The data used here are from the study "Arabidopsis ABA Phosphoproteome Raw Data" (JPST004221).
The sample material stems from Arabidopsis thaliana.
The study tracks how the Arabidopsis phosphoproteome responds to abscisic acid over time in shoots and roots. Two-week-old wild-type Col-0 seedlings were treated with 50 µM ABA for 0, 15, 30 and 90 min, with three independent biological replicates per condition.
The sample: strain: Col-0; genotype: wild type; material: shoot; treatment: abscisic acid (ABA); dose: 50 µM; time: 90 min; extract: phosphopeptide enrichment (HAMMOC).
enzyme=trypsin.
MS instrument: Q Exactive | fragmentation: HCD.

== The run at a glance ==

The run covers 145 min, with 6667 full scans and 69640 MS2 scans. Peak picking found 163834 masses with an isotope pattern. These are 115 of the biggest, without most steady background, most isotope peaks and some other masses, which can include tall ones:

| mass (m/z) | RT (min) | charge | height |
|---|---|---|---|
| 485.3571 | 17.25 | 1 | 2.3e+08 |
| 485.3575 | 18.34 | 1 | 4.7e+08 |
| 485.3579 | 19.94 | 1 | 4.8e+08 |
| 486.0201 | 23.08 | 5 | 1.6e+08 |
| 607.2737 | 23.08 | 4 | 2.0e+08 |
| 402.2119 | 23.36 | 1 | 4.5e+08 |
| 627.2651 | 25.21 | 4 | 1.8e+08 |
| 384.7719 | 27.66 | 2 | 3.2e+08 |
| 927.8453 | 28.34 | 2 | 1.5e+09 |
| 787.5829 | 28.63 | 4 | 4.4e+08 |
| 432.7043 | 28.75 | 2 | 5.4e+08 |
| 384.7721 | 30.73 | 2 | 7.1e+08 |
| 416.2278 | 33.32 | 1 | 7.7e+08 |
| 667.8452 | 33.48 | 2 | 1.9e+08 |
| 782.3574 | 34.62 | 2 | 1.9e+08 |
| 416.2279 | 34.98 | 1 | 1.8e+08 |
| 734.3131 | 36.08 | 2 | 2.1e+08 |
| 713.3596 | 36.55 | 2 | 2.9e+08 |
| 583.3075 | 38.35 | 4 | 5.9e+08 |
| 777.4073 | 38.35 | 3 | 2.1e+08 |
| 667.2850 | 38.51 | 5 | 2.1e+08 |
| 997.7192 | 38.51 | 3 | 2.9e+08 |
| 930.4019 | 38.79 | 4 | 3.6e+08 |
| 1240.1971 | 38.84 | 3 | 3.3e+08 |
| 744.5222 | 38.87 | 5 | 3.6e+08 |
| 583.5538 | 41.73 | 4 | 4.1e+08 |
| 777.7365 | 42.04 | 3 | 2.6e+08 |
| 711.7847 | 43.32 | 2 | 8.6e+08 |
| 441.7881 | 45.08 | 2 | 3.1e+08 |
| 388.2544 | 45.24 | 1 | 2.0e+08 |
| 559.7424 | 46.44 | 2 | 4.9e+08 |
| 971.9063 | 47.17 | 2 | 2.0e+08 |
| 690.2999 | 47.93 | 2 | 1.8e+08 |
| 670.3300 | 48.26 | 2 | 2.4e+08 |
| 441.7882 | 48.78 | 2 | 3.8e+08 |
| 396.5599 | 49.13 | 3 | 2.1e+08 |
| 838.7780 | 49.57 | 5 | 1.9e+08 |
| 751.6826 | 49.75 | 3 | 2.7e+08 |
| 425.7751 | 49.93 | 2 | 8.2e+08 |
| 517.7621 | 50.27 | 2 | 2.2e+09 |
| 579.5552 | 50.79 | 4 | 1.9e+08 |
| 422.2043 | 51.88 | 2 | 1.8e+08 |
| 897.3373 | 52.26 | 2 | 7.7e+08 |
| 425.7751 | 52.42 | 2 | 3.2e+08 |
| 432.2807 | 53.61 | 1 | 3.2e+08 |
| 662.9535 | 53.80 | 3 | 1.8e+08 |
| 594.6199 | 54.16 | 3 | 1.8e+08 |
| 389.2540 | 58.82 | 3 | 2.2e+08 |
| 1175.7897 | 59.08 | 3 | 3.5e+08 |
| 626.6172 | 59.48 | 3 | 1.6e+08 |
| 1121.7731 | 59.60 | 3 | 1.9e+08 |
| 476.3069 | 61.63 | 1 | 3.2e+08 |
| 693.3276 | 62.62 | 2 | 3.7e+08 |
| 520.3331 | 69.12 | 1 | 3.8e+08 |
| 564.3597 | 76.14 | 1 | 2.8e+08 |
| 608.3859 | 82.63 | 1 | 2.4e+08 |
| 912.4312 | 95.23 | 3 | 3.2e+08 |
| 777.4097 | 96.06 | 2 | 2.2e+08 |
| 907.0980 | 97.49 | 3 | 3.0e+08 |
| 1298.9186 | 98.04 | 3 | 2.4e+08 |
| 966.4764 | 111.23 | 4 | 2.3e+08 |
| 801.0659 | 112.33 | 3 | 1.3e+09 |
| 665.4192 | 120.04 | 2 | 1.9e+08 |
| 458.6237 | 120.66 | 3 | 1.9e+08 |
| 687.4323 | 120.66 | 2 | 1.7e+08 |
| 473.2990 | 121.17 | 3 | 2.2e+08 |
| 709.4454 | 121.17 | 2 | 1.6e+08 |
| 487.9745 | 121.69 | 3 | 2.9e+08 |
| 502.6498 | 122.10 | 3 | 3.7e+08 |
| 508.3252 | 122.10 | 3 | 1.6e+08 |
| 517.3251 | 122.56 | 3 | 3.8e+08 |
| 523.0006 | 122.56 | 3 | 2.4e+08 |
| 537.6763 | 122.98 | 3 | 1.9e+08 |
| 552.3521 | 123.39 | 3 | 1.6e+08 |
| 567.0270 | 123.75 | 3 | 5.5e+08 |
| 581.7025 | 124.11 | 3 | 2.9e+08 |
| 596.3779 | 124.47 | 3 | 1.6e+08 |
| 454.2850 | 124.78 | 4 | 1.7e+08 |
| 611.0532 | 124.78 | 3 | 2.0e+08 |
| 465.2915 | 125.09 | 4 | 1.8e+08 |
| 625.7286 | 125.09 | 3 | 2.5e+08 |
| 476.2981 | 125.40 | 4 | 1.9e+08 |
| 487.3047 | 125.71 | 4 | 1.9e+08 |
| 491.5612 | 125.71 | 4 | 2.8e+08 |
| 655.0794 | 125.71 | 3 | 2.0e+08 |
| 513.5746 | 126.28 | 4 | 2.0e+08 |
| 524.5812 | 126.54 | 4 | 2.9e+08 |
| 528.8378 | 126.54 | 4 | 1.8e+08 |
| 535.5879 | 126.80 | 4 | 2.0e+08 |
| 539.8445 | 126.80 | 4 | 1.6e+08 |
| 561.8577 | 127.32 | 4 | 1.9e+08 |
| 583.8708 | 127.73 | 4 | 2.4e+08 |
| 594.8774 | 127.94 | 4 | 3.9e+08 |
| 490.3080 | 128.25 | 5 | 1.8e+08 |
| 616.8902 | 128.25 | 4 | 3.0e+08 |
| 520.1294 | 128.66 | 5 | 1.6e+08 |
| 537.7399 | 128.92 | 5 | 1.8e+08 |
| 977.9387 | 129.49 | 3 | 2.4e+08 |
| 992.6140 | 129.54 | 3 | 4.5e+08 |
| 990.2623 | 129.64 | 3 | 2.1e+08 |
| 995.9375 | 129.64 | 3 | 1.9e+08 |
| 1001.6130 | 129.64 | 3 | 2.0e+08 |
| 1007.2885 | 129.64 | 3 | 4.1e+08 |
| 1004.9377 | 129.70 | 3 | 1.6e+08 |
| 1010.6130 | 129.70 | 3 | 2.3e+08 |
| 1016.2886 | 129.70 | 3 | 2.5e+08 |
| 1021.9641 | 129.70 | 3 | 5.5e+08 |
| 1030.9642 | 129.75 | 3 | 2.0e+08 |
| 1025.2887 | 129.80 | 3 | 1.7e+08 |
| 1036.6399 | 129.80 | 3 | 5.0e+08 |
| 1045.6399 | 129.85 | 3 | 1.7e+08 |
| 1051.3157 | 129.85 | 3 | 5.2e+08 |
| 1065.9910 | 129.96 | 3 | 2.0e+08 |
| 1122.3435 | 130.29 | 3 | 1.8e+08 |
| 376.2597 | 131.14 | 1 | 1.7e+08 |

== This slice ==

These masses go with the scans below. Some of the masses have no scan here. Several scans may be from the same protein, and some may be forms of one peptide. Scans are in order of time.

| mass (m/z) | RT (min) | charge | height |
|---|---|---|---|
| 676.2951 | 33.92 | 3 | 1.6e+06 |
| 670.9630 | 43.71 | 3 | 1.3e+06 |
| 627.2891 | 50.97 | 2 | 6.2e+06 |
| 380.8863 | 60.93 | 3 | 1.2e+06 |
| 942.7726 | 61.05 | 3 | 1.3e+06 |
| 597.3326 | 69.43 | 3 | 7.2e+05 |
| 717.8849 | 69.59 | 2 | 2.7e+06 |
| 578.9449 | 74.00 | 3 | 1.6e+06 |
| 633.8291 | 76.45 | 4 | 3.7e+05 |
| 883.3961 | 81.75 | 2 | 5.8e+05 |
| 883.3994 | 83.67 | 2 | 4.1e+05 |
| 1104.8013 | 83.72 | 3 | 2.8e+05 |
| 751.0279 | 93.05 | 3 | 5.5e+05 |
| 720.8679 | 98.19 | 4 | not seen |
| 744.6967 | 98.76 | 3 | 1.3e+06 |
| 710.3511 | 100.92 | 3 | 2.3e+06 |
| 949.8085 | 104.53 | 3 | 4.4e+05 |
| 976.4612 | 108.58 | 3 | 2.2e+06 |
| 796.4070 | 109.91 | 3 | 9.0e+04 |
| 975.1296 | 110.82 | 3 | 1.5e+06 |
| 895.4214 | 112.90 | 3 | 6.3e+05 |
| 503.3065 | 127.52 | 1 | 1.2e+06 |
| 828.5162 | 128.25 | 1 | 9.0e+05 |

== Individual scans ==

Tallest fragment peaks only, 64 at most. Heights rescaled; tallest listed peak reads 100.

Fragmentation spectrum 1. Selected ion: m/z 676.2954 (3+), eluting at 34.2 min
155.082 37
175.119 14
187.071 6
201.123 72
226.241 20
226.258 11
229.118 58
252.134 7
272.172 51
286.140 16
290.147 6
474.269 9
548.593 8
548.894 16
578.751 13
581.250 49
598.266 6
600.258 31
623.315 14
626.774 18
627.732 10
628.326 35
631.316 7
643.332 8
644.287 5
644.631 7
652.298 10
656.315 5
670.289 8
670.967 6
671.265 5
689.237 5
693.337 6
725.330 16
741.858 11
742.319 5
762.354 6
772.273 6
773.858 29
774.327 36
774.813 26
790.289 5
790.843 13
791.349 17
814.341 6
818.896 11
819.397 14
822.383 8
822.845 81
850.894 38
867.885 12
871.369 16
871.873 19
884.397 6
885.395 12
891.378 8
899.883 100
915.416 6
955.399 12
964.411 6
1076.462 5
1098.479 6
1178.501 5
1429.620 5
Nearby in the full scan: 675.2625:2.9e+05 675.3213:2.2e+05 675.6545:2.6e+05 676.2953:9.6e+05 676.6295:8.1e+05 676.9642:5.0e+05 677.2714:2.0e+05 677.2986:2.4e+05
Peptide: VEGPPPSYM[+15.9949]QASDGRS[+79.9663]PR, probability 0.85 / something unlisted, probability 0.15
Protein: non-specific serine/threonine protein kinase (AT9943_LOCUS3650, A0A7G2E038)
Explained peaks: 155.082 [int(GP)], 175.119 [y1], 187.071 [int(EG)], 201.123 [a2], 229.118 [b2], 252.134 [int(GPP)], 272.172 [y2], 286.140 [b3], 581.250 [y15^3], 600.258 [y16^3], 652.298 [y5], 670.289 [prec-18^3], 725.330 [y13-98^2], 742.319 [y13-64^2], 773.858 [y14-98^2], 774.327 [y13^2], 790.843 [y14-64^2], 791.349 [y14-64^2+i], 814.341 [y14-17^2], 822.383 [y15-98^2], 822.845 [y14^2], 850.894 [y16-98^2], 867.885 [y16-64^2], 871.369 [y15^2], 871.873 [y15^2+i], 891.378 [y16-17^2], 899.883 [y16^2], 915.416 [y17-98^2], 955.399 [y17-18^2], 964.411 [y17^2]

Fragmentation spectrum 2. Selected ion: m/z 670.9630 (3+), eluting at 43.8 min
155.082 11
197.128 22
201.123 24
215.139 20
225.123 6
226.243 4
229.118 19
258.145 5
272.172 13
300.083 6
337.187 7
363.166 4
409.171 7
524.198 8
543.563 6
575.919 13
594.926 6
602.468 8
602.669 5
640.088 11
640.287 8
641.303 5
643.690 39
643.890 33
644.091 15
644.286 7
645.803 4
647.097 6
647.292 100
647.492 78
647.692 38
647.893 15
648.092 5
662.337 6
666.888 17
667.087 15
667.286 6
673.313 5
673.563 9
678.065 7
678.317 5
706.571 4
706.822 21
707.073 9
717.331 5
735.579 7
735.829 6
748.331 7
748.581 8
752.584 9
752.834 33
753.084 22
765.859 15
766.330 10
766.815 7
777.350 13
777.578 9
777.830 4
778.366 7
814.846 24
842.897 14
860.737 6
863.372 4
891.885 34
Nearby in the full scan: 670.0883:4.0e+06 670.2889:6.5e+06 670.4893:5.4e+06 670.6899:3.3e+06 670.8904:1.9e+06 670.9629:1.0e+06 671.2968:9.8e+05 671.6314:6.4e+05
Relative to scan 1, the neutral mass is about 16.00 Da lighter. Recurring here: that scan's b2 and y2. Moved by the same mass, divided by the ion's charge: scan 1's y14^2 to 814.846, y15^2 to 863.372, y15^3 to 575.919, y16^2 to 891.885, y16^3 to 594.926.
Peptide: VEGPPPSYMQASDGRS[+79.9663]PR, probability 0.75 / VEGPPPSYMQAS[+79.9663]DGRSPR, probability 0.10 / something unlisted, probability 0.15
These differ only in where the modification sits.
Protein: non-specific serine/threonine protein kinase (AT9943_LOCUS3650, A0A7G2E038)
Explained peaks for the first candidate: 201.123 [a2], 229.118 [b2], 258.145 [a3], 272.172 [y2], 575.919 [y15^3], 594.926 [y16^3], 717.331 [y13-98^2], 765.859 [y14-98^2], 814.846 [y14^2], 842.897 [y16-98^2], 863.372 [y15^2], 891.885 [y16^2]

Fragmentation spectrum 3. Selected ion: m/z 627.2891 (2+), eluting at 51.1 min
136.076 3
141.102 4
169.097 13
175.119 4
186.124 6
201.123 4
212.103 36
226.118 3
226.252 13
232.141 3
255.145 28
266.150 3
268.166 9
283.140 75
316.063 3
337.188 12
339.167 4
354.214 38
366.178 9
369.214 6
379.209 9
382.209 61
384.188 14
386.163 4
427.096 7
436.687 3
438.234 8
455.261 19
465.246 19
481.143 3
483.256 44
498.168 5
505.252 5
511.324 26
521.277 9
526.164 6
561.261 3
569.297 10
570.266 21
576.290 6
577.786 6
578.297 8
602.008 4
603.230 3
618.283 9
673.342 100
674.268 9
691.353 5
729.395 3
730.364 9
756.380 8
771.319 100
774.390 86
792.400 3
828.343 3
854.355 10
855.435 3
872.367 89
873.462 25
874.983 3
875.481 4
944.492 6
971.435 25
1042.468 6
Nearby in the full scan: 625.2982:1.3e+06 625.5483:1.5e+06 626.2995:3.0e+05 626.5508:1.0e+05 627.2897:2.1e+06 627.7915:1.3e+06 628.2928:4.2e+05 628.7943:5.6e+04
Peptide: GGPAVTPAGS[+79.9663]FGR, probability 0.99
Protein: NPL4-like protein 1 (At3g63000, Q9LYC2)
Explained peaks: 141.102 [int(PA-28)], 169.097 [int(PA)], 175.119 [y1], 201.123 [int(VT)], 212.103 [b3], 226.118 [int(GPA)], 232.141 [y2], 255.145 [a4], 268.166 [int(PAV)], 283.140 [b4], 354.214 [a5], 369.214 [int(PAVT)], 379.209 [y3], 382.209 [b5], 386.163 [y7^2], 436.687 [y8^2], 455.261 [a6], 465.246 [b6-18], 483.256 [b6], 505.252 [y5-98], 521.277 [y11-98^2], 561.261 [y11-18^2], 570.266 [y11^2], 576.290 [y6-98], 578.297 [prec-98^2], 603.230 [y5], 618.283 [prec-18^2], 673.342 [y7-98], 674.268 [y6], 771.319 [y7], 774.390 [y8-98], 854.355 [y8-18], 872.367 [y8], 873.462 [y9-98], 944.492 [y10-98], 971.435 [y9], 1042.468 [y10]

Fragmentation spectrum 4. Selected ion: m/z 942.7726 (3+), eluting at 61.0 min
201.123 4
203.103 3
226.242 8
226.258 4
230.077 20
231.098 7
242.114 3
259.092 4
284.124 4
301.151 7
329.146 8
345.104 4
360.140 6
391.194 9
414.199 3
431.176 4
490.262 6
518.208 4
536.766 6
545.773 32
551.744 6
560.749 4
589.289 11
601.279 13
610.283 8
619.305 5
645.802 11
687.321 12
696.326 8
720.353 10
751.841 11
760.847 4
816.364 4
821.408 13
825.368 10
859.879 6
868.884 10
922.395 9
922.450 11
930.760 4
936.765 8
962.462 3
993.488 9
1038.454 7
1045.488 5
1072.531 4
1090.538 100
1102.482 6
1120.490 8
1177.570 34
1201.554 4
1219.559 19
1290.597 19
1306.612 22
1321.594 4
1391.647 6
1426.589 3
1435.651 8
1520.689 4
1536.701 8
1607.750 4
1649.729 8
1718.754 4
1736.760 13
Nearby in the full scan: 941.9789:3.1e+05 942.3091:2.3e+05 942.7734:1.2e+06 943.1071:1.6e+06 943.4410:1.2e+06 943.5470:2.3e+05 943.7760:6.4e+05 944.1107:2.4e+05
Peptide: NNVPEHETPTVATEESPATTTEVTDR isolated at M+1, probability 0.90
Protein: Dehydrin COR47 (COR47, P31168)
Explained peaks: 201.123 [int(TV)], 203.103 [int(TT)], 231.098 [int(ET)], 259.092 [int(EE)], 301.151 [y5-18^2], 360.140 [int(TEE)], 391.194 [y3], 431.176 [int(ATEE)], 490.262 [y4], 536.766 [y10-18^2], 545.773 [y10^2], 551.744 [b10-17^2], 589.289 [y11^2], 601.279 [b11-17^2], 619.305 [y5], 687.321 [b13-17^2], 720.353 [y6], 751.841 [b14-17^2], 816.364 [b15-17^2], 821.408 [y7], 859.879 [b16-17^2], 922.450 [y8], 936.765 [prec-17^3], 993.488 [y9], 1072.531 [y10-18], 1090.538 [y10], 1102.482 [b10-17], 1177.570 [y11], 1201.554 [b11-17], 1290.597 [y24-17^2], 1306.612 [y12], 1435.651 [y13], 1536.701 [y14], 1607.750 [y15], 1718.754 [b16-17]

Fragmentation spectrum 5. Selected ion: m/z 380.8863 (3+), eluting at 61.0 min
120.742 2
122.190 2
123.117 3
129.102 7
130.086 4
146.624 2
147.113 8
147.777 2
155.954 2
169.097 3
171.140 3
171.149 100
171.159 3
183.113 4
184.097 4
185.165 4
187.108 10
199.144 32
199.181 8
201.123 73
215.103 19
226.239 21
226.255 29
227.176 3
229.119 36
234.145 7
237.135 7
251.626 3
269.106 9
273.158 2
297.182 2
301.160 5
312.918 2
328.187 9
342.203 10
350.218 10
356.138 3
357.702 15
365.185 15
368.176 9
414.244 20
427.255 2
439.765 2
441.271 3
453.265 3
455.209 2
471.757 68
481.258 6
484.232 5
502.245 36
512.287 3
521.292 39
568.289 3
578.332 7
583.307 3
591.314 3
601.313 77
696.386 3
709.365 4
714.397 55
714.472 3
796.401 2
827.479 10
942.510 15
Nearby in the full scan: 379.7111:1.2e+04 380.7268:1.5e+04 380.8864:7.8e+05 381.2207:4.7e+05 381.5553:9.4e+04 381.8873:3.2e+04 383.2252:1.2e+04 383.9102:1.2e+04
Peptide: VVDLIVHMSK, probability 0.99
Protein: Glyceraldehyde-3-phosphate dehydrogenase GAPC2, cytosolic (GAPC2, Q9FX54) (or a close relative)
Explained peaks: 129.102 [y1-18], 130.086 [y1-17], 147.113 [y1], 171.149 [a2], 187.108 [int(VD-28)], 199.144 [b2], 199.181 [int(LI-28)], 201.123 [int(DL-28)], 215.103 [int(VD)], 227.176 [int(LI)], 229.119 [int(DL)], 234.145 [y2], 237.135 [int(VH)], 251.626 [y4^2], 269.106 [int(HM)], 301.160 [y5^2], 328.187 [int(VDL)], 342.203 [int(DLI)], 350.218 [int(IVH)], 356.138 [int(HMS)], 357.702 [y6^2], 365.185 [y3], 368.176 [int(VHM)], 414.244 [y7^2], 427.255 [b4], 441.271 [int(VDLI)], 455.209 [int(VHMS)], 471.757 [y8^2], 481.258 [int(IVHM)], 484.232 [y4-18], 502.245 [y4], 512.287 [y9-18^2], 521.292 [y9^2], 583.307 [y5-18], 601.313 [y5], 696.386 [y6-18], 714.397 [y6], 827.479 [y7], 942.510 [y8]

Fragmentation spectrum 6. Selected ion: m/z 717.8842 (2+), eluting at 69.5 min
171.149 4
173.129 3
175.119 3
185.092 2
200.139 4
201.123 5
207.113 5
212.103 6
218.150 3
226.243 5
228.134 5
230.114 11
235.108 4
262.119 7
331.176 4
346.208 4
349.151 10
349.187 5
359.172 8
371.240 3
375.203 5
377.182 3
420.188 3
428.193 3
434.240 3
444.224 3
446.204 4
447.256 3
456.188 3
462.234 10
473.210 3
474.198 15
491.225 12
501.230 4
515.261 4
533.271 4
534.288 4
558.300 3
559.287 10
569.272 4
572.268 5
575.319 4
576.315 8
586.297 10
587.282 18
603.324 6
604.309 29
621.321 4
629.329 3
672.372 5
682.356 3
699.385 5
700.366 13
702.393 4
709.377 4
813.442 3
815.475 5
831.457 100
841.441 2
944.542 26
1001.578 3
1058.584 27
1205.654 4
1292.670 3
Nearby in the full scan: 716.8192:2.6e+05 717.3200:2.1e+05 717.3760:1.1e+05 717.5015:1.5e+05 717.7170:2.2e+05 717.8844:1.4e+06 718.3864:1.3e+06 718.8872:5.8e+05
Peptide: AASFNIIPSSTGAAK, probability 0.99
Protein: Glyceraldehyde-3-phosphate dehydrogenase GAPC2, cytosolic (GAPC2, Q9FX54) (or a close relative)
Explained peaks: 185.092 [int(PS)], 200.139 [y2-18], 201.123 [y2-17], 207.113 [int(SF-28)], 212.103 [b3-18], 218.150 [y2], 228.134 [int(NI)], 230.114 [b3], 235.108 [int(SF)], 262.119 [int(FN)], 346.208 [y4], 349.151 [int(SFN)], 349.187 [a4], 359.172 [b4-18], 375.203 [int(FNI)], 377.182 [b4], 420.188 [int(ASFN)], 447.256 [y5], 462.234 [int(SFNI)], 473.210 [b5-18], 474.198 [b5-17], 491.225 [b5], 501.230 [int(PSSTGA)], 534.288 [y6], 576.315 [a6], 586.297 [b6-18], 587.282 [b6-17], 603.324 [y12^2], 604.309 [b6], 621.321 [y7], 699.385 [b7-18], 700.366 [b7-17], 813.442 [y9-18], 831.457 [y9], 944.542 [y10], 1058.584 [y11], 1205.654 [y12]

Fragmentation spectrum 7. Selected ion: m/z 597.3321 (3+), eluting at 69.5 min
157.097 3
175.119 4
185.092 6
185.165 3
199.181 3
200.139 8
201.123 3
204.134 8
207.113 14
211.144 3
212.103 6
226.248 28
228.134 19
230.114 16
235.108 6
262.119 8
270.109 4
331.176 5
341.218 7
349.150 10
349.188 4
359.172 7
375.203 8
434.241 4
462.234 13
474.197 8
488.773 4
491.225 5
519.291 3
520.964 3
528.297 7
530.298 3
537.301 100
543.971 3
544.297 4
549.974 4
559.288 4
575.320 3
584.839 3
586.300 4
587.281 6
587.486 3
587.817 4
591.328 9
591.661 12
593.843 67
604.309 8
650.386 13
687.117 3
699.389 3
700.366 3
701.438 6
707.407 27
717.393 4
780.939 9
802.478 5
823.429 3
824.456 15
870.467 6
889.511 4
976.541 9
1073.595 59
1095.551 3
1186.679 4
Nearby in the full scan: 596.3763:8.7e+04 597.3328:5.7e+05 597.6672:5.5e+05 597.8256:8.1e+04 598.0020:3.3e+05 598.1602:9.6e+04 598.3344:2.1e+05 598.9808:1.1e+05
Compared with scan 6, the neutral mass is about 355.22 Da heavier. The peaks in common include scan 6's b3, b5 and b6. Moved by the same mass, divided by the ion's charge: that scan's y5 to 802.478 (y9 here), y6 to 889.511 (y10 here), y7 to 976.541 (y11 here), y9 to 1186.679 (y13 here), y12^2 to 780.939 (y16^2 here).
Peptide: AASFNIIPSSTGAAKAVGK, probability 0.99
Protein: Glyceraldehyde-3-phosphate dehydrogenase GAPC2, cytosolic (GAPC2, Q9FX54) (or a close relative)
Explained peaks: 157.097 [int(VG)], 185.092 [int(PS)], 200.139 [int(AK)], 204.134 [y2], 207.113 [int(SF-28)], 211.144 [int(IP)], 212.103 [b3-18], 228.134 [int(NI)], 230.114 [b3], 235.108 [int(SF)], 262.119 [int(FN)], 341.218 [int(NII)], 349.150 [int(SFN)], 359.172 [b4-18], 375.203 [int(FNI)], 462.234 [int(SFNI)], 474.197 [b5-17], 488.773 [y11^2], 491.225 [b5], 520.964 [y16^3], 528.297 [y12-18^2], 537.301 [y12^2], 549.974 [y17^3], 584.839 [y13-18^2], 586.300 [b6-18], 587.281 [b6-17], 591.328 [prec-18^3], 591.661 [prec-17^3], 593.843 [y13^2], 604.309 [b6], 650.386 [y14^2], 699.389 [b7-18], 700.366 [b7-17], 707.407 [y15^2], 717.393 [b7], 780.939 [y16^2], 802.478 [y9], 824.456 [y17^2], 889.511 [y10], 976.541 [y11], 1073.595 [y12], 1186.679 [y13]

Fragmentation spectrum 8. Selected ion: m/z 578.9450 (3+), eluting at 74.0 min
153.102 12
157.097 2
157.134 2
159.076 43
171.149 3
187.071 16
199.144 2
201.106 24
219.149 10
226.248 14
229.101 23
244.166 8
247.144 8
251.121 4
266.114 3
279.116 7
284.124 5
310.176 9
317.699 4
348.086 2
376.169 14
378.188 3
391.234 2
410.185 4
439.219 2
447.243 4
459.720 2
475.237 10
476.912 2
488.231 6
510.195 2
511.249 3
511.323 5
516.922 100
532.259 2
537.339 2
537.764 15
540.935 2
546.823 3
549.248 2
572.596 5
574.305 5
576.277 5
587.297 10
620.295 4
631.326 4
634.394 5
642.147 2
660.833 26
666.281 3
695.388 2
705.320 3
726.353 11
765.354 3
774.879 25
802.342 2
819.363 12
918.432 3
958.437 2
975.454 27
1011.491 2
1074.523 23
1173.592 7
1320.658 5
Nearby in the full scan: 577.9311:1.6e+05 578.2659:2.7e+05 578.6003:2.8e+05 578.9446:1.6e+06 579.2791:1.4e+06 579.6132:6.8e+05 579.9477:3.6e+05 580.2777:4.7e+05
Peptide: DAPMFVVGVNEHEYK, probability 0.99
Protein: Glyceraldehyde-3-phosphate dehydrogenase GAPC2, cytosolic (GAPC2, Q9FX54) (or a close relative)
Explained peaks: 157.097 [int(VG)], 159.076 [a2], 171.149 [int(VV-28)], 187.071 [b2], 199.144 [int(VV)], 201.106 [int(PM-28)], 219.149 [int(FV-28)], 229.101 [int(PM)], 247.144 [int(FV)], 251.121 [int(MF-28)], 266.114 [b3-18], 279.116 [int(MF)], 284.124 [b3], 310.176 [y2], 376.169 [int(PMF)], 410.185 [y6^2], 439.219 [y3], 459.720 [y7^2], 475.237 [int(PMFV)], 488.231 [y8^2], 510.195 [int(NEHE)], 516.922 [y13^3], 537.764 [y9^2], 574.305 [int(PMFVV)], 576.277 [y4], 587.297 [y10^2], 631.326 [int(PMFVVG)], 660.833 [y11^2], 705.320 [y5], 726.353 [y12^2], 774.879 [y13^2], 802.342 [y6-17], 819.363 [y6], 918.432 [y7], 975.454 [y8], 1074.523 [y9], 1173.592 [y10], 1320.658 [y11]

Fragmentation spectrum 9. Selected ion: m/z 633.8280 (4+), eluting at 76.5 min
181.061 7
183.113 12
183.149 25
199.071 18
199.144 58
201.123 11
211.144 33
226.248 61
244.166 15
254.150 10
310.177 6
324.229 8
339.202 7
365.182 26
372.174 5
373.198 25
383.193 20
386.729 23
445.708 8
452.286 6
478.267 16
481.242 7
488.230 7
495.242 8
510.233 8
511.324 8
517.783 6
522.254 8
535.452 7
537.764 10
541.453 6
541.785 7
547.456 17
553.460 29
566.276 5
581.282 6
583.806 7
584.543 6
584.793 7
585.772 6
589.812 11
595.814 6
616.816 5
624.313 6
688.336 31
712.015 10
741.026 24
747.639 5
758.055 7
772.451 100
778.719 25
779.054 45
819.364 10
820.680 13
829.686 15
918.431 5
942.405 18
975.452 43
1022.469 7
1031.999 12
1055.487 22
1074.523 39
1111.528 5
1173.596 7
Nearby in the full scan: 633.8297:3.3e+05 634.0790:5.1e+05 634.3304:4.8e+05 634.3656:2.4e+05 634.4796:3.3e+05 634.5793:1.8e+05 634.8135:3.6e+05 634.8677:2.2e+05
Compared with scan 8, the neutral mass is about 797.47 Da heavier. Recurring here: that scan's y2, y6, y7, y8, y8^2, y9, y9^2 and y10.
Peptide: VVISAPSKDAPM[+15.9949]FVVGVNEHEYK, probability 0.99
Protein: Glyceraldehyde-3-phosphate dehydrogenase GAPC2, cytosolic (GAPC2, Q9FX54) (or a close relative)
Explained peaks: 199.144 [b2], 310.177 [y2], 452.286 [b5-18], 488.230 [y8^2], 522.254 [y13^3], 537.764 [y9^2], 688.336 [y18^3], 712.015 [y19^3], 741.026 [y20^3], 778.719 [y21^3], 779.054 [y21^3+i], 819.364 [y6], 918.431 [y7], 975.452 [y8], 1031.999 [y18^2], 1074.523 [y9], 1173.596 [y10]

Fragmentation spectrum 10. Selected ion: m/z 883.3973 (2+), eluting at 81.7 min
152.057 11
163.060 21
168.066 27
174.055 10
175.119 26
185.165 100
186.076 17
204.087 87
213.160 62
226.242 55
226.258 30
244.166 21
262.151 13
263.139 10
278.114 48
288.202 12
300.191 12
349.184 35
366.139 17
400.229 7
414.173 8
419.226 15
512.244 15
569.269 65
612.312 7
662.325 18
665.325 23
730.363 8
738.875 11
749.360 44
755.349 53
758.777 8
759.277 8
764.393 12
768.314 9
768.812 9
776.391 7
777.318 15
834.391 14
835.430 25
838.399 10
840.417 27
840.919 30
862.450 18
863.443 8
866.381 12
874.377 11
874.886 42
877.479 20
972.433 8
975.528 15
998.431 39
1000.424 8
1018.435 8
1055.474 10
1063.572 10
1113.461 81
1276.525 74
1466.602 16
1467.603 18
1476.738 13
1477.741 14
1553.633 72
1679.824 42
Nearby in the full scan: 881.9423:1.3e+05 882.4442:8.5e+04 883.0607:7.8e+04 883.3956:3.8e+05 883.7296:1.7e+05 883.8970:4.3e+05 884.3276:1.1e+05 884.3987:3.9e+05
Peptide: LVSW[+3.9949]YDNEWGYSSR, probability 0.90
Protein: Glyceraldehyde-3-phosphate dehydrogenase GAPC2, cytosolic (GAPC2, Q9FX54) (or a close relative)
Explained peaks: 175.119 [y1], 185.165 [a2], 213.160 [b2], 262.151 [y2], 278.114 [int(SW[+3.9949])], 300.191 [b3], 349.184 [y3], 512.244 [y4], 569.269 [y5], 755.349 [y6], 768.314 [y12-18^2], 768.812 [y12-17^2], 777.318 [y12^2], 866.381 [y7-18], 874.886 [prec-17^2], 998.431 [y8], 1113.461 [y9], 1276.525 [y10], 1466.602 [y11], 1467.603 [y11+i], 1553.633 [y12]

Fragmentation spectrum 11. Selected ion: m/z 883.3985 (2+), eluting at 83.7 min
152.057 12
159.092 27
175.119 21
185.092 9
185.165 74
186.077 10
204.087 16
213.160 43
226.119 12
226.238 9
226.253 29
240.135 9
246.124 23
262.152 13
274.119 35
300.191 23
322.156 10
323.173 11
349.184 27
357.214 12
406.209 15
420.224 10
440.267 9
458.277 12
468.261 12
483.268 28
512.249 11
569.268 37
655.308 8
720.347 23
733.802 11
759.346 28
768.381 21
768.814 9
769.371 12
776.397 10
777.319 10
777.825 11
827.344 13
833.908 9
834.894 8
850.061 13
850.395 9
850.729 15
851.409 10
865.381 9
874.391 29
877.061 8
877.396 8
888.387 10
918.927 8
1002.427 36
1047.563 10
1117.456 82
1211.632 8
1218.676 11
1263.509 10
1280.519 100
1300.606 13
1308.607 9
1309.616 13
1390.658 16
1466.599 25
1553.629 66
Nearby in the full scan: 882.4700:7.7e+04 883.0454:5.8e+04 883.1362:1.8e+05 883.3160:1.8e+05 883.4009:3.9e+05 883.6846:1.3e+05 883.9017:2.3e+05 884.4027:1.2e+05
Same precursor as scan 10, but 2 min later. A modification may sit on another residue here, which would move the fragments between the two sites. Shared peaks include scan 10's y1, y2, y3, y4, y5, y11, y12 and y12^2.
Peptide: LVSWYDNEW[+3.9949]GYSSR, probability 0.90
Protein: Glyceraldehyde-3-phosphate dehydrogenase GAPC2, cytosolic (GAPC2, Q9FX54) (or a close relative)
Explained peaks: 159.092 [W immonium], 175.119 [y1], 185.165 [a2], 213.160 [b2], 246.124 [int(SW-28)], 262.152 [y2], 274.119 [int(SW)], 300.191 [b3], 349.184 [y3], 468.261 [b4-18], 512.249 [y4], 569.268 [y5], 733.802 [y11^2], 759.346 [y6], 777.319 [y12^2], 777.825 [y12^2+i], 874.391 [prec-18^2], 888.387 [y7], 1002.427 [y8], 1117.456 [y9], 1280.519 [y10], 1466.599 [y11], 1553.629 [y12]

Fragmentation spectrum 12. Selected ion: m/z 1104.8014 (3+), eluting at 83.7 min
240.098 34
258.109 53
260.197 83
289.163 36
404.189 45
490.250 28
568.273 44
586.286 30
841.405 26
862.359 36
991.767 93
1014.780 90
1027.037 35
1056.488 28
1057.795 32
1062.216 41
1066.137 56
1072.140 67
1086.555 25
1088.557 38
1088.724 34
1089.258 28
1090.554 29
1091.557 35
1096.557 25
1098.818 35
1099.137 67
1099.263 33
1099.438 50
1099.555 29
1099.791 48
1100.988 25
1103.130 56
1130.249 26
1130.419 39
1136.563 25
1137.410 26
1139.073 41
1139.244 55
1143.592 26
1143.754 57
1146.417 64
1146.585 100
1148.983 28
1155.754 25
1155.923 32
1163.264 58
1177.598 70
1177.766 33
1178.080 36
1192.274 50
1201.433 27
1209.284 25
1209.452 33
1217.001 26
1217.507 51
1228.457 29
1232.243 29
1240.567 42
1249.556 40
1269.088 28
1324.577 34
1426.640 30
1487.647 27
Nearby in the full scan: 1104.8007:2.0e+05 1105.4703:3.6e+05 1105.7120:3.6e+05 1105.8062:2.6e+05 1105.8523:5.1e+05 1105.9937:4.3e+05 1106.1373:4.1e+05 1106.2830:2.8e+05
Peptide: ATS[+79.9663]PTQTLHSNQQDC[+57.0215]HWYEETIDDDLK, probability 0.45 / ATSPTQT[+79.9663]LHSNQQDC[+57.0215]HWYEETIDDDLK, probability 0.15 / ATSPTQTLHS[+79.9663]NQQDC[+57.0215]HWYEETIDDDLK, probability 0.15 / ATSPT[+79.9663]QTLHSNQQDC[+57.0215]HWYEETIDDDLK, probability 0.10 / something unlisted, probability 0.15
These differ only in where the modification sits.
Protein: Thermospermine synthase ACAULIS5 (ACL5, Q9S7X6), if the peptide is right
Explained peaks for the first candidate: 260.197 [y2], 490.250 [y4], 568.273 [b6-98], 862.359 [y13^2], 991.767 [y24^3], 1072.140 [prec-98^3], 1099.137 [prec-17^3], 1217.001 [y19^2], 1217.507 [y19^2+i], 1240.567 [y10], 1426.640 [y11]

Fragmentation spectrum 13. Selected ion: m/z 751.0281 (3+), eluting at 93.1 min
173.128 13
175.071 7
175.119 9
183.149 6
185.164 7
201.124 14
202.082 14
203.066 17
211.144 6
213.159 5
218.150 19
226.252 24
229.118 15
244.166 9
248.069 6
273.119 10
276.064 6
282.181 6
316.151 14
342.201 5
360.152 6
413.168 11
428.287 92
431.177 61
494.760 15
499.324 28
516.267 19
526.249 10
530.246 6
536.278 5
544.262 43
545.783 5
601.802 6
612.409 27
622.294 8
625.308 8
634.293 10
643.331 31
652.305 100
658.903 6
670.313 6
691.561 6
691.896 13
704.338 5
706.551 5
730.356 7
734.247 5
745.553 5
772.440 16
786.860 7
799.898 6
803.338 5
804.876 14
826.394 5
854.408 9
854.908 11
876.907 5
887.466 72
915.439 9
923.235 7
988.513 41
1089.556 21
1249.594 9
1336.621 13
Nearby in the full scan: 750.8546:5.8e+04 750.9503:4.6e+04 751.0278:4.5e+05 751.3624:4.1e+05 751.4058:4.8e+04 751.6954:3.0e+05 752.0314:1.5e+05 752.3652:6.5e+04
Peptide: SDLDIVSNASC[+57.0215]TTN[+0.9840]C[+57.0215]LAPLAK, probability 0.99
Protein: Glyceraldehyde-3-phosphate dehydrogenase GAPC2, cytosolic (GAPC2, Q9FX54) (or a close relative)
Explained peaks: 175.071 [a2], 183.149 [int(PL-28)], 185.164 [int(IV-28)], 201.124 [y2-17], 202.082 [int(SN)], 203.066 [b2], 211.144 [int(PL)], 213.159 [int(IV)], 218.150 [y2], 229.118 [int(DL)], 248.069 [int(SC[+57.0215])], 273.119 [int(SNA)], 276.064 [int(N[+0.9840]C[+57.0215])], 282.181 [int(LAP)], 316.151 [b3], 342.201 [int(LDI)], 360.152 [int(SNAS)], 413.168 [b4-18], 428.287 [y4], 431.177 [b4], 494.760 [y9^2], 499.324 [y5], 516.267 [a5], 526.249 [b5-18], 536.278 [y10-18^2], 544.262 [b5], 612.409 [y6], 643.331 [b6], 704.338 [y13^2], 730.356 [b7], 772.440 [y7], 804.876 [y15^2], 826.394 [b8-18], 854.408 [y16^2], 854.908 [y16^2+i], 887.466 [y8], 915.439 [b9], 988.513 [y9], 1089.556 [y10], 1249.594 [y11], 1336.621 [y12]

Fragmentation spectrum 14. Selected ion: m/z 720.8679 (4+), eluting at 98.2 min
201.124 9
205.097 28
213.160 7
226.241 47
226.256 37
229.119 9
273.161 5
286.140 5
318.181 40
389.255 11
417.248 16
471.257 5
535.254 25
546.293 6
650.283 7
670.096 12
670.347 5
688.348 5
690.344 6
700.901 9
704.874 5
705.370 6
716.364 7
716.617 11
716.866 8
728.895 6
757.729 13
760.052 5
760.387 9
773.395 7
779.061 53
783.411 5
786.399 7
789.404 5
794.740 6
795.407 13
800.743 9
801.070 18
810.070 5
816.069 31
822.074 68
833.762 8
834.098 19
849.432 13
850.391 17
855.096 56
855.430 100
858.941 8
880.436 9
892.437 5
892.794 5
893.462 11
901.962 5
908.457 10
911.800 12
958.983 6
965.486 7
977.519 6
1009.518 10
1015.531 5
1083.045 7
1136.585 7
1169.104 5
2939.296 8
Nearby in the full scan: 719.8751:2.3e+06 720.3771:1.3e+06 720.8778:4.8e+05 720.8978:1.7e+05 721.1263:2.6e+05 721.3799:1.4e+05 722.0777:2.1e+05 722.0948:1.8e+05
Peptide: FGIVEGLM[+15.9949]TTVHSITATQKTVDGPSM[+15.9949]K, probability 0.99
Protein: Glyceraldehyde-3-phosphate dehydrogenase GAPC2, cytosolic (GAPC2, Q9FX54) (or a close relative)
Explained peaks: 201.124 [int(TV)], 205.097 [b2], 213.160 [int(IV)], 229.119 [int(VE)], 286.140 [int(VEG)], 318.181 [b3], 389.255 [a4], 417.248 [b4], 471.257 [y5-64], 535.254 [y5], 546.293 [b5], 650.283 [y6], 690.344 [y13^2], 716.364 [prec-18^4], 716.617 [prec-17^4], 716.866 [prec-17^4+i], 760.052 [y21^3], 760.387 [y21^3+i], 779.061 [y22^3], 786.399 [y8-64], 822.074 [y23^3], 834.098 [b24^3], 850.391 [y8], 855.096 [y24^3], 855.430 [y24^3+i], 858.941 [y16^2], 892.794 [y25^3], 908.457 [y17^2], 911.800 [y26^3], 958.983 [y18^2], 977.519 [y19-64^2], 1009.518 [y19^2], 1083.045 [y20^2]

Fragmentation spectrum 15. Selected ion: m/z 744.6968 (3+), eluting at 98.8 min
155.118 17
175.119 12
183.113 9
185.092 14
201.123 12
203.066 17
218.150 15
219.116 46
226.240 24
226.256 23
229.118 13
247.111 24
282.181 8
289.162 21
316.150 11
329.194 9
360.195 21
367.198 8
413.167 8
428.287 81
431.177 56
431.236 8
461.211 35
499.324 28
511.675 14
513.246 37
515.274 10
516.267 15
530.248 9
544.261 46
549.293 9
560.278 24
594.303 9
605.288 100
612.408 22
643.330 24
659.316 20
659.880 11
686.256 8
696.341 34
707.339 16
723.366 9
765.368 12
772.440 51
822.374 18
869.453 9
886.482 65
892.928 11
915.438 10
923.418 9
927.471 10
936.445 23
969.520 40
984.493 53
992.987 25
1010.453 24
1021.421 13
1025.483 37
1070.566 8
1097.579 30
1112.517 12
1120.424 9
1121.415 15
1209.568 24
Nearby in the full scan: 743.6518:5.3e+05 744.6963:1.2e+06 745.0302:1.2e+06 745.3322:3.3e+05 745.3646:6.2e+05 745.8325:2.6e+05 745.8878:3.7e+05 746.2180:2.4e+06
Against scan 13, this peptide measures about 18.99 Da lighter. Shared peaks include scan 13's b5, b6, b9, y2, y4, y5, y6 and y7. Shifted by that mass: that scan's y9 to 969.520, y10 to 1070.566.
Peptide: SDLDIVSNASC[+57.0215]TT[-18.0106]NC[+57.0215]LAPLAK, probability 0.85 / something unlisted, probability 0.15
Protein: Glyceraldehyde-3-phosphate dehydrogenase GAPC2, cytosolic (GAPC2, Q9FX54) (or a close relative)
Explained peaks: 201.123 [y2-17], 203.066 [b2], 218.150 [y2], 282.181 [int(LAP)], 316.150 [b3], 413.167 [b4-18], 428.287 [y4], 431.177 [b4], 499.324 [y5], 516.267 [a5], 544.261 [b5], 612.408 [y6], 643.330 [b6], 659.316 [y12^2], 772.440 [y7], 869.453 [y8-17], 886.482 [y8], 915.438 [b9], 969.520 [y9], 1070.566 [y10]

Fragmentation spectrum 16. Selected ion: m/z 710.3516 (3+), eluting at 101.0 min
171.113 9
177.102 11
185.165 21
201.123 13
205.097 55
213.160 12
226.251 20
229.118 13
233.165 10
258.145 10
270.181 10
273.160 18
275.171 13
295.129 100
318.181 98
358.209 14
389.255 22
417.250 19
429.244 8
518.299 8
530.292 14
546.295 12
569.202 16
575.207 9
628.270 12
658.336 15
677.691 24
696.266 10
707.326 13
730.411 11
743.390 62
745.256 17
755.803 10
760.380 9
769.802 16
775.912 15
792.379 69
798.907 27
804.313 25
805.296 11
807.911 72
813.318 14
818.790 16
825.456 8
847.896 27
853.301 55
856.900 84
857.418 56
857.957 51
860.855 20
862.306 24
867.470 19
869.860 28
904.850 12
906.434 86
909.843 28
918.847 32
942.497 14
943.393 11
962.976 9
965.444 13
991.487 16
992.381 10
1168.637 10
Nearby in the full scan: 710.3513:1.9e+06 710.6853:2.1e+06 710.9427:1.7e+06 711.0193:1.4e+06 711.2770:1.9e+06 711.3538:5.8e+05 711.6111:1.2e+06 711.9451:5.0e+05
Compared with scan 14, the neutral mass is about 751.41 Da lighter. Shared peaks include that scan's b2, b3, b4 and b5. Moved by the same mass, divided by the ion's charge: scan 14's y20^2 to 707.326 (y12^2 here).
Peptide: FGIVEGLM[+15.9949]TTVHSITAT[+79.9663]QK, probability 0.95
Protein: Glyceraldehyde-3-phosphate dehydrogenase GAPC2, cytosolic (GAPC2, Q9FX54) (or a close relative)
Explained peaks: 171.113 [int(GI)], 177.102 [a2], 185.165 [int(IV-28)], 201.123 [int(TV)], 205.097 [b2], 213.160 [int(IV)], 229.118 [int(VE)], 258.145 [y2-17], 270.181 [int(GIV)], 275.171 [y2], 318.181 [b3], 358.209 [y3-98], 389.255 [a4], 417.250 [b4], 429.244 [y4-98], 518.299 [a5], 530.292 [y5-98], 546.295 [b5], 628.270 [y5], 658.336 [y12-98^2], 677.691 [prec-98^3], 707.326 [y12^2], 730.411 [y7-98], 743.390 [y14-98^2], 760.380 [y14-64^2], 792.379 [y14^2], 807.911 [y15-98^2], 847.896 [y15-18^2], 856.900 [y15^2], 867.470 [y8-98], 906.434 [y16^2], 942.497 [y18-98^2], 962.976 [y17^2], 965.444 [y8], 991.487 [y18^2], 1168.637 [y11-98]

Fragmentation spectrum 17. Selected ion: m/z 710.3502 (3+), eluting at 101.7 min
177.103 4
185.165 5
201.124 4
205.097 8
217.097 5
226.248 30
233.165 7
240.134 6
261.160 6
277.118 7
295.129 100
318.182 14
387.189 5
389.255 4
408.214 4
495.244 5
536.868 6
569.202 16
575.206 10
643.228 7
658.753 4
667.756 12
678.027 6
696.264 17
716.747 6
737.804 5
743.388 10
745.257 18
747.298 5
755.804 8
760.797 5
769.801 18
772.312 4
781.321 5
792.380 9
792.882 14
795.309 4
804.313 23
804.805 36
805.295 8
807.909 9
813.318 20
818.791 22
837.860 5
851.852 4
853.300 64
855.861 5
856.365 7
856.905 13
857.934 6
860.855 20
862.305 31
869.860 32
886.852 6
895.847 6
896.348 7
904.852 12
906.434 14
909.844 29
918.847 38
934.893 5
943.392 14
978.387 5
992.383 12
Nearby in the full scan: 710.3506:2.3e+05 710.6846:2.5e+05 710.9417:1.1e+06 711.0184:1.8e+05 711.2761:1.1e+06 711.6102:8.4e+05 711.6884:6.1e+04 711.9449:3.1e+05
Peptide: FGIVEGLM[+15.9949]TTVHS[+79.9663]ITATQK, probability 0.25 / FGIVEGLM[+15.9949]TT[+79.9663]VHSITATQK, probability 0.10 / FGIVEGLM[+15.9949]T[+79.9663]TVHSITATQK, probability 0.10 / FGIVEGLM[+15.9949]TTVHSITAT[+79.9663]QK, probability 0.05 / something unlisted, probability 0.50
These differ only in where the modification sits.
Protein: Glyceraldehyde-3-phosphate dehydrogenase GAPC2, cytosolic (GAPC2, Q9FX54) (or a close relative), if the peptide is right
Explained peaks for the first candidate: 177.103 [a2], 205.097 [b2], 318.182 [b3], 743.388 [y14-98^2], 792.380 [y14^2], 792.882 [y14^2+i], 807.909 [y15-98^2], 856.905 [y15^2], 906.434 [y16^2]

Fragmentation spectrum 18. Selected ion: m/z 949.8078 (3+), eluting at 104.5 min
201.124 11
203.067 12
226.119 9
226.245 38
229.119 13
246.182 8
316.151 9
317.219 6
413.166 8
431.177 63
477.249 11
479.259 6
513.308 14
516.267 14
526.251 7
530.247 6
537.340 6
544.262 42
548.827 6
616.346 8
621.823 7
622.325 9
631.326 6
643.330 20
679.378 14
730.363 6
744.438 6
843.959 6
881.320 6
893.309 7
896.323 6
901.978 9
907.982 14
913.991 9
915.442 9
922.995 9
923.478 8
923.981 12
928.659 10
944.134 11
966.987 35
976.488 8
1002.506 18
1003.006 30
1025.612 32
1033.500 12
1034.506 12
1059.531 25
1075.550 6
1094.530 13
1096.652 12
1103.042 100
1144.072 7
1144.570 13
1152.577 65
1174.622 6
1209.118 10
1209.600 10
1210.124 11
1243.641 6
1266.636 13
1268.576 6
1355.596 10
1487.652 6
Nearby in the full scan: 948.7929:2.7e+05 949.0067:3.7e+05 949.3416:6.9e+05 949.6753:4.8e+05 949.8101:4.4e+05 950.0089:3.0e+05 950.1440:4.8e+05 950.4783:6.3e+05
Compared with scan 13, this peptide measures about 596.34 Da heavier. Shared peaks include scan 13's b2, b3, b4, b5, b6, b7 and b9. Shifted by that mass, divided by the ion's charge: that scan's y13^2 to 1002.506 (y18^2 here), y15^2 to 1103.042 (y20^2 here), y16^2 to 1152.577 (y21^2 here).
Peptide: SDLDIVSNASC[+57.0215]TTNC[+57.0215]LAPLAKVINDR, probability 0.99
Protein: Glyceraldehyde-3-phosphate dehydrogenase GAPC2, cytosolic (GAPC2, Q9FX54) (or a close relative)
Explained peaks: 201.124 [int(DL-28)], 203.067 [b2], 229.119 [int(DL)], 316.151 [b3], 413.166 [b4-18], 431.177 [b4], 513.308 [y9^2], 516.267 [a5], 526.251 [b5-18], 544.262 [b5], 548.827 [y10^2], 616.346 [y5], 643.330 [b6], 730.363 [b7], 744.438 [y6], 915.442 [b9], 923.478 [y16^2], 923.981 [y16^2+i], 944.134 [prec-17^3], 966.987 [y17^2], 1002.506 [y18^2], 1003.006 [y18^2+i], 1025.612 [y9], 1059.531 [y19^2], 1094.530 [y20-17^2], 1096.652 [y10], 1103.042 [y20^2], 1144.072 [y21-17^2], 1144.570 [y21-17^2+i], 1152.577 [y21^2], 1209.118 [y22^2], 1266.636 [y23^2]

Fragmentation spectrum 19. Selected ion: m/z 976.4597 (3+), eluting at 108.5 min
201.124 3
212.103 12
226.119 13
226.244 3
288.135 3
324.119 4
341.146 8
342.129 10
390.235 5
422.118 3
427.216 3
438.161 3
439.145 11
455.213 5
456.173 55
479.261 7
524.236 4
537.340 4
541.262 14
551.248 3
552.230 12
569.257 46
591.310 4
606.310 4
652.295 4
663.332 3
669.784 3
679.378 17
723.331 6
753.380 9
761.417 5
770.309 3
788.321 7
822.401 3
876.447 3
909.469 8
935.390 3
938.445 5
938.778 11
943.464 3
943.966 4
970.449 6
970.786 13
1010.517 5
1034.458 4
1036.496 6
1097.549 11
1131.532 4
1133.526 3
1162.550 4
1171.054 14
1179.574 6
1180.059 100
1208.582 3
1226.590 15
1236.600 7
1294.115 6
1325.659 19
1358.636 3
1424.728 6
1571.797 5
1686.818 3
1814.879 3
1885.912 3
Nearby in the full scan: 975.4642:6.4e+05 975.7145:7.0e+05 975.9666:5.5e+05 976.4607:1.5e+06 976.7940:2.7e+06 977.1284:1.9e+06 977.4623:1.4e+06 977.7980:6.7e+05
Peptide: NPEDIPW[+3.9949]GEAGADFVVESTGVFTDKDK, probability 0.90
Protein: Glyceraldehyde-3-phosphate dehydrogenase GAPC2, cytosolic (GAPC2, Q9FX54)
Explained peaks: 212.103 [b2], 288.135 [int(PW[+3.9949])], 324.119 [b3-17], 341.146 [b3], 342.129 [int(PED)], 390.235 [y3], 438.161 [b4-18], 439.145 [b4-17], 455.213 [int(PEDI)], 456.173 [b4], 541.262 [a5], 551.248 [b5-18], 552.230 [b5-17], 569.257 [b5], 606.310 [y5], 663.332 [y12^2], 753.380 [y6], 909.469 [y8], 938.445 [y26^3], 938.778 [y26^3+i], 943.464 [y18^2], 943.966 [y18^2+i], 970.449 [prec-18^3], 970.786 [prec-17^3], 1010.517 [y9], 1036.496 [y20^2], 1097.549 [y10], 1131.532 [y21^2], 1171.054 [y22-18^2], 1180.059 [y22^2], 1208.582 [y11-18], 1226.590 [y11], 1236.600 [y23^2], 1294.115 [y24^2], 1325.659 [y12], 1358.636 [y25^2], 1424.728 [y13], 1571.797 [y14], 1686.818 [y15], 1814.879 [y17], 1885.912 [y18]

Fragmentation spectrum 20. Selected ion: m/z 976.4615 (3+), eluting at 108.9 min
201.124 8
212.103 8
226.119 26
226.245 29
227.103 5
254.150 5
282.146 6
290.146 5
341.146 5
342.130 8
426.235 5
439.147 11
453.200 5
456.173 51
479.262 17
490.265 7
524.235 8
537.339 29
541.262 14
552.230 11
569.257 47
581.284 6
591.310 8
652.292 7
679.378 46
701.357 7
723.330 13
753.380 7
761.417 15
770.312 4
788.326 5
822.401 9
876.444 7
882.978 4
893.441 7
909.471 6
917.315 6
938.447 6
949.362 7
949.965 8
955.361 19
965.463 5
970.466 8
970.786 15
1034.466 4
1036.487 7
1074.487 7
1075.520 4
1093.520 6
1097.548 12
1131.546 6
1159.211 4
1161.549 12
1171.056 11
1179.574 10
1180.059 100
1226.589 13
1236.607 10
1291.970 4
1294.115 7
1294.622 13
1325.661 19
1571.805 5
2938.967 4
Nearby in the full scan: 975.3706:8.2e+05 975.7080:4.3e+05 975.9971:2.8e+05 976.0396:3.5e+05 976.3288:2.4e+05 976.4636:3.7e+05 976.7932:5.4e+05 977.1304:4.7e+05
Peptide: NPEDIPW[+3.9949]GEAGADFVVESTGVFTDKDK, probability 0.40 / something unlisted, probability 0.60
Protein: Glyceraldehyde-3-phosphate dehydrogenase GAPC2, cytosolic (GAPC2, Q9FX54), if the peptide is right
Explained peaks: 212.103 [b2], 227.103 [int(PE)], 341.146 [b3], 342.130 [int(PED)], 439.147 [b4-17], 456.173 [b4], 541.262 [a5], 552.230 [b5-17], 569.257 [b5], 753.380 [y6], 909.471 [y8], 938.447 [y26^3], 970.786 [prec-17^3], 1036.487 [y20^2], 1097.548 [y10], 1171.056 [y22-18^2], 1180.059 [y22^2], 1226.589 [y11], 1236.607 [y23^2], 1294.115 [y24^2], 1294.622 [y24^2+i], 1325.661 [y12], 1571.805 [y14]

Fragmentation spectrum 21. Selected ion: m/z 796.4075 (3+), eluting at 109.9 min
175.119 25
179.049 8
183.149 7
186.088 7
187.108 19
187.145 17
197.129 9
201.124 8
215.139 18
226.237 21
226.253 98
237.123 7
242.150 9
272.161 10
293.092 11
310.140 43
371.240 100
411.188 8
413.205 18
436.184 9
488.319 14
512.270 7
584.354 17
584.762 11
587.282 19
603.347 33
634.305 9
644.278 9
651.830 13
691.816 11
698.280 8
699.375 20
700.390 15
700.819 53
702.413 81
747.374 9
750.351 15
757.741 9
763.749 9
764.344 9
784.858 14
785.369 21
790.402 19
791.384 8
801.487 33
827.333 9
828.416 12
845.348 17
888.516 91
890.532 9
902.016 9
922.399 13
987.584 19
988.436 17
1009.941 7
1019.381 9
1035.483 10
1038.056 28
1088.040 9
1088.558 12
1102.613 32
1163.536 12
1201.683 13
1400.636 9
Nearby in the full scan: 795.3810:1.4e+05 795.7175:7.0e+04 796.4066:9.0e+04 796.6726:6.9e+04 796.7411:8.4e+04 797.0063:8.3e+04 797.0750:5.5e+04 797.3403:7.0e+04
Peptide: LTGM[+15.9949]S[+79.9663]FRVPTVDVSVVDLTVR, probability 0.99
Protein: Glyceraldehyde-3-phosphate dehydrogenase GAPC2, cytosolic (GAPC2, Q9FX54) (or a close relative)
Explained peaks: 175.119 [y1], 187.108 [int(VS)], 187.145 [a2], 197.129 [b2-18], 201.124 [int(TV)], 215.139 [b2], 272.161 [b3], 413.205 [int(PTVD)], 436.184 [b7-18^2], 488.319 [y4], 512.270 [int(PTVDV)], 584.762 [b10-18^2], 603.347 [y5], 634.305 [b11-18^2], 651.830 [b12-98^2], 691.816 [b12-18^2], 700.390 [y13^2], 700.819 [b12^2], 702.413 [y6], 750.351 [b13^2], 763.749 [prec-98^3], 784.858 [b14-18^2], 790.402 [prec-18^3], 791.384 [b7-98], 801.487 [y7], 888.516 [y8], 987.584 [y9], 988.436 [b8], 1038.056 [y19-98^2], 1088.558 [b10-98], 1102.613 [y10], 1201.683 [y11], 1400.636 [b12]

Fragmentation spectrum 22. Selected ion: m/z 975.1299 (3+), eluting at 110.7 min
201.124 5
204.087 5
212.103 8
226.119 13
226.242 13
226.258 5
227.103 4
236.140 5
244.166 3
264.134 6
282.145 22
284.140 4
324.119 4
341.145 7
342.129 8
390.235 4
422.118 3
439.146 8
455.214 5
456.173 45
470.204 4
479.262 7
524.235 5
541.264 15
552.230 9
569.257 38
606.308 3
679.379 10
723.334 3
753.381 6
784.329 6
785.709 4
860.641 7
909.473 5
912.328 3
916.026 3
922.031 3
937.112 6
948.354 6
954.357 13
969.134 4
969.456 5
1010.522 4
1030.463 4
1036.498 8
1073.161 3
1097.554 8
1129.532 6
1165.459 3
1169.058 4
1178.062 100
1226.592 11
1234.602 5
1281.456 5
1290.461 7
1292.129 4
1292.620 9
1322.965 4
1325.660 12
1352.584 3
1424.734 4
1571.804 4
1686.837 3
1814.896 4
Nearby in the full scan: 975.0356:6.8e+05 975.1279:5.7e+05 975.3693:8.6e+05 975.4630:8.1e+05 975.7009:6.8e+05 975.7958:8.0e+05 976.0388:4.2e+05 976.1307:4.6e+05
Compared with scan 19, the neutral mass is about 3.99 Da lighter. The peaks in common include that scan's y10, y11, y12, y13, y14, y15, y17 and y20^2. Moved by the same mass, divided by the ion's charge: scan 19's y21^2 to 1129.532, y22^2 to 1178.062, y23^2 to 1234.602, y24^2 to 1292.129, y26^3 to 937.112.
Peptide: NPEDIPWGEAGADFVVESTGVFTDKDK, probability 0.99
Protein: Glyceraldehyde-3-phosphate dehydrogenase GAPC2, cytosolic (GAPC2, Q9FX54)
Explained peaks: 212.103 [b2], 227.103 [int(PE)], 284.140 [int(PW)], 324.119 [b3-17], 341.145 [b3], 342.129 [int(PED)], 390.235 [y3], 439.146 [b4-17], 455.214 [int(PEDI)], 456.173 [b4], 470.204 [int(PWGE)], 541.264 [a5], 552.230 [b5-17], 569.257 [b5], 606.308 [y5], 753.381 [y6], 909.473 [y8], 937.112 [y26^3], 969.134 [prec-18^3], 969.456 [prec-17^3], 1010.522 [y9], 1036.498 [y20^2], 1097.554 [y10], 1129.532 [y21^2], 1169.058 [y22-18^2], 1178.062 [y22^2], 1226.592 [y11], 1234.602 [y23^2], 1292.129 [y24^2], 1292.620 [y24^2+i], 1325.660 [y12], 1352.584 [b13], 1424.734 [y13], 1571.804 [y14], 1686.837 [y15], 1814.896 [y17]

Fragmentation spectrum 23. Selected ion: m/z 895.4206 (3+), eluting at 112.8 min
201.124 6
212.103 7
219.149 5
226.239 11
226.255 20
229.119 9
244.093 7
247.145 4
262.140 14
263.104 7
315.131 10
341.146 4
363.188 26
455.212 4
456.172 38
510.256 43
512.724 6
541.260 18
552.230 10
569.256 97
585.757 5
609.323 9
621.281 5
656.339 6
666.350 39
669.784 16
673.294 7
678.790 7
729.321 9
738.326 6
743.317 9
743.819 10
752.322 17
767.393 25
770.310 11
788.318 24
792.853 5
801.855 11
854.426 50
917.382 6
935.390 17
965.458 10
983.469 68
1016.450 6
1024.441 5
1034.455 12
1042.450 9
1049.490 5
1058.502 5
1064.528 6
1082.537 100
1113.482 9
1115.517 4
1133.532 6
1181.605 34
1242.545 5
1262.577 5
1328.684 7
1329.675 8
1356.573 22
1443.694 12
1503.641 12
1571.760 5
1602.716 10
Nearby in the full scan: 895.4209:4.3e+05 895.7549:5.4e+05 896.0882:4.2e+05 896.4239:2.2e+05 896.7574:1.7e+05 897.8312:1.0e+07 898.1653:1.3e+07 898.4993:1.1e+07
Relative to scan 19, the neutral mass is about 243.12 Da lighter. Shared peaks include scan 19's b2, b3, b4 and b5. Shifted by that mass: scan 19's y5 to 363.188 (y3 here), y6 to 510.256 (y4 here), y8 to 666.350 (y6 here), y9 to 767.393 (y7 here), y10 to 854.426 (y8 here).
Peptide: NPEDIPW[+3.9949]GEAGADFVVESTGVFTDK, probability 0.85 / something unlisted, probability 0.15
Protein: Glyceraldehyde-3-phosphate dehydrogenase GAPC2, cytosolic (GAPC2, Q9FX54)
Explained peaks: 201.124 [int(DI-28)], 212.103 [b2], 219.149 [int(FV-28)], 229.119 [int(DI)], 244.093 [int(GAD)], 247.145 [int(FV)], 262.140 [y2], 263.104 [int(DF)], 315.131 [int(GEAG)], 341.146 [b3], 363.188 [y3], 455.212 [int(PEDI)], 456.172 [b4], 510.256 [y4], 541.260 [a5], 552.230 [b5-17], 569.256 [b5], 609.323 [y5], 666.350 [y6], 767.393 [y7], 854.426 [y8], 965.458 [y9-18], 983.469 [y9], 1024.441 [b9-18], 1042.450 [b9], 1049.490 [y20-18^2], 1058.502 [y20^2], 1064.528 [y10-18], 1082.537 [y10], 1113.482 [b10], 1181.605 [y11], 1328.684 [y12], 1356.573 [b13], 1443.694 [y13], 1503.641 [b14], 1571.760 [y15], 1602.716 [b15]

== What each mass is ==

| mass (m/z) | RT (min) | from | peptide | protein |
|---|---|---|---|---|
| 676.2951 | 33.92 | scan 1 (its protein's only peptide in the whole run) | VEGPPPSYM[+15.9949]QASDGRS[+79.9663]PR | non-specific serine/threonine protein kinase (A0A7G2E038) (rests on one peptide) |
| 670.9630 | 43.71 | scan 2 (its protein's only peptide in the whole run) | VEGPPPSYMQASDGRS[+79.9663]PR (site uncertain) | non-specific serine/threonine protein kinase (A0A7G2E038) (rests on one peptide) |
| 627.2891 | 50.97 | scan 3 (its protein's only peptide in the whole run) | GGPAVTPAGS[+79.9663]FGR | At3g63000 (rests on one peptide) |
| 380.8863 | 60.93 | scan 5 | VVDLIVHMSK | GAPC2 (or a close relative) |
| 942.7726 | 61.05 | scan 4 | NNVPEHETPTVATEESPATTTEVTDR isolated at M+1 | COR47 |
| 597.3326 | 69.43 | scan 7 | AASFNIIPSSTGAAKAVGK | GAPC2 (or a close relative) |
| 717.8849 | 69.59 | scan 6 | AASFNIIPSSTGAAK | GAPC2 (or a close relative) |
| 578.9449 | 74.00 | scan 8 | DAPMFVVGVNEHEYK | GAPC2 (or a close relative) |
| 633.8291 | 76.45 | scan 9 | VVISAPSKDAPM[+15.9949]FVVGVNEHEYK | GAPC2 (or a close relative) |
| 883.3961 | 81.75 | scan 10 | LVSW[+3.9949]YDNEWGYSSR | GAPC2 (or a close relative) |
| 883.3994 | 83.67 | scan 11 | LVSWYDNEW[+3.9949]GYSSR | GAPC2 (or a close relative) |
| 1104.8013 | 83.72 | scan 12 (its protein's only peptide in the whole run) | ATS[+79.9663]PTQTLHSNQQDC[+57.0215]HWYEETIDDDLK (only a guess) | ACL5, if the peptide is right (rests on one peptide) |
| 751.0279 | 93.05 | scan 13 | SDLDIVSNASC[+57.0215]TTN[+0.9840]C[+57.0215]LAPLAK | GAPC2 (or a close relative) |
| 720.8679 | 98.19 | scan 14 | FGIVEGLM[+15.9949]TTVHSITATQKTVDGPSM[+15.9949]K | GAPC2 (or a close relative) |
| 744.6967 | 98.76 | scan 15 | SDLDIVSNASC[+57.0215]TT[-18.0106]NC[+57.0215]LAPLAK | GAPC2 (or a close relative) |
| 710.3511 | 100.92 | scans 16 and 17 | FGIVEGLM[+15.9949]TTVHSITAT[+79.9663]QK | GAPC2 (or a close relative) |
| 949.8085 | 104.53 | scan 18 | SDLDIVSNASC[+57.0215]TTNC[+57.0215]LAPLAKVINDR | GAPC2 (or a close relative) |
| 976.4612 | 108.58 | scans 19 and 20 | NPEDIPW[+3.9949]GEAGADFVVESTGVFTDKDK | GAPC2 |
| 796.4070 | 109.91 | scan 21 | LTGM[+15.9949]S[+79.9663]FRVPTVDVSVVDLTVR | GAPC2 (or a close relative) |
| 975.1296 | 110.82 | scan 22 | NPEDIPWGEAGADFVVESTGVFTDKDK | GAPC2 |
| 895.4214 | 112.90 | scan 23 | NPEDIPW[+3.9949]GEAGADFVVESTGVFTDK | GAPC2 |
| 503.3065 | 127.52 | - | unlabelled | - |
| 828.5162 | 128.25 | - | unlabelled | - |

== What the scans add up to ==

- Scans 5, 6, 7, 8, 9, 10, 11, 13, 14, 15, 16, 18, 19, 21, 22 and 23: 13 peptides of Glyceraldehyde-3-phosphate dehydrogenase GAPC2, cytosolic (GAPC2, Q9FX54). These scans cover residues 85-111, 123-198, 205-223, 232-252 and 314-337 of its 338 residues. 11 of the peptides could also come from a close relative. Scans 17 and 20 may belong here too.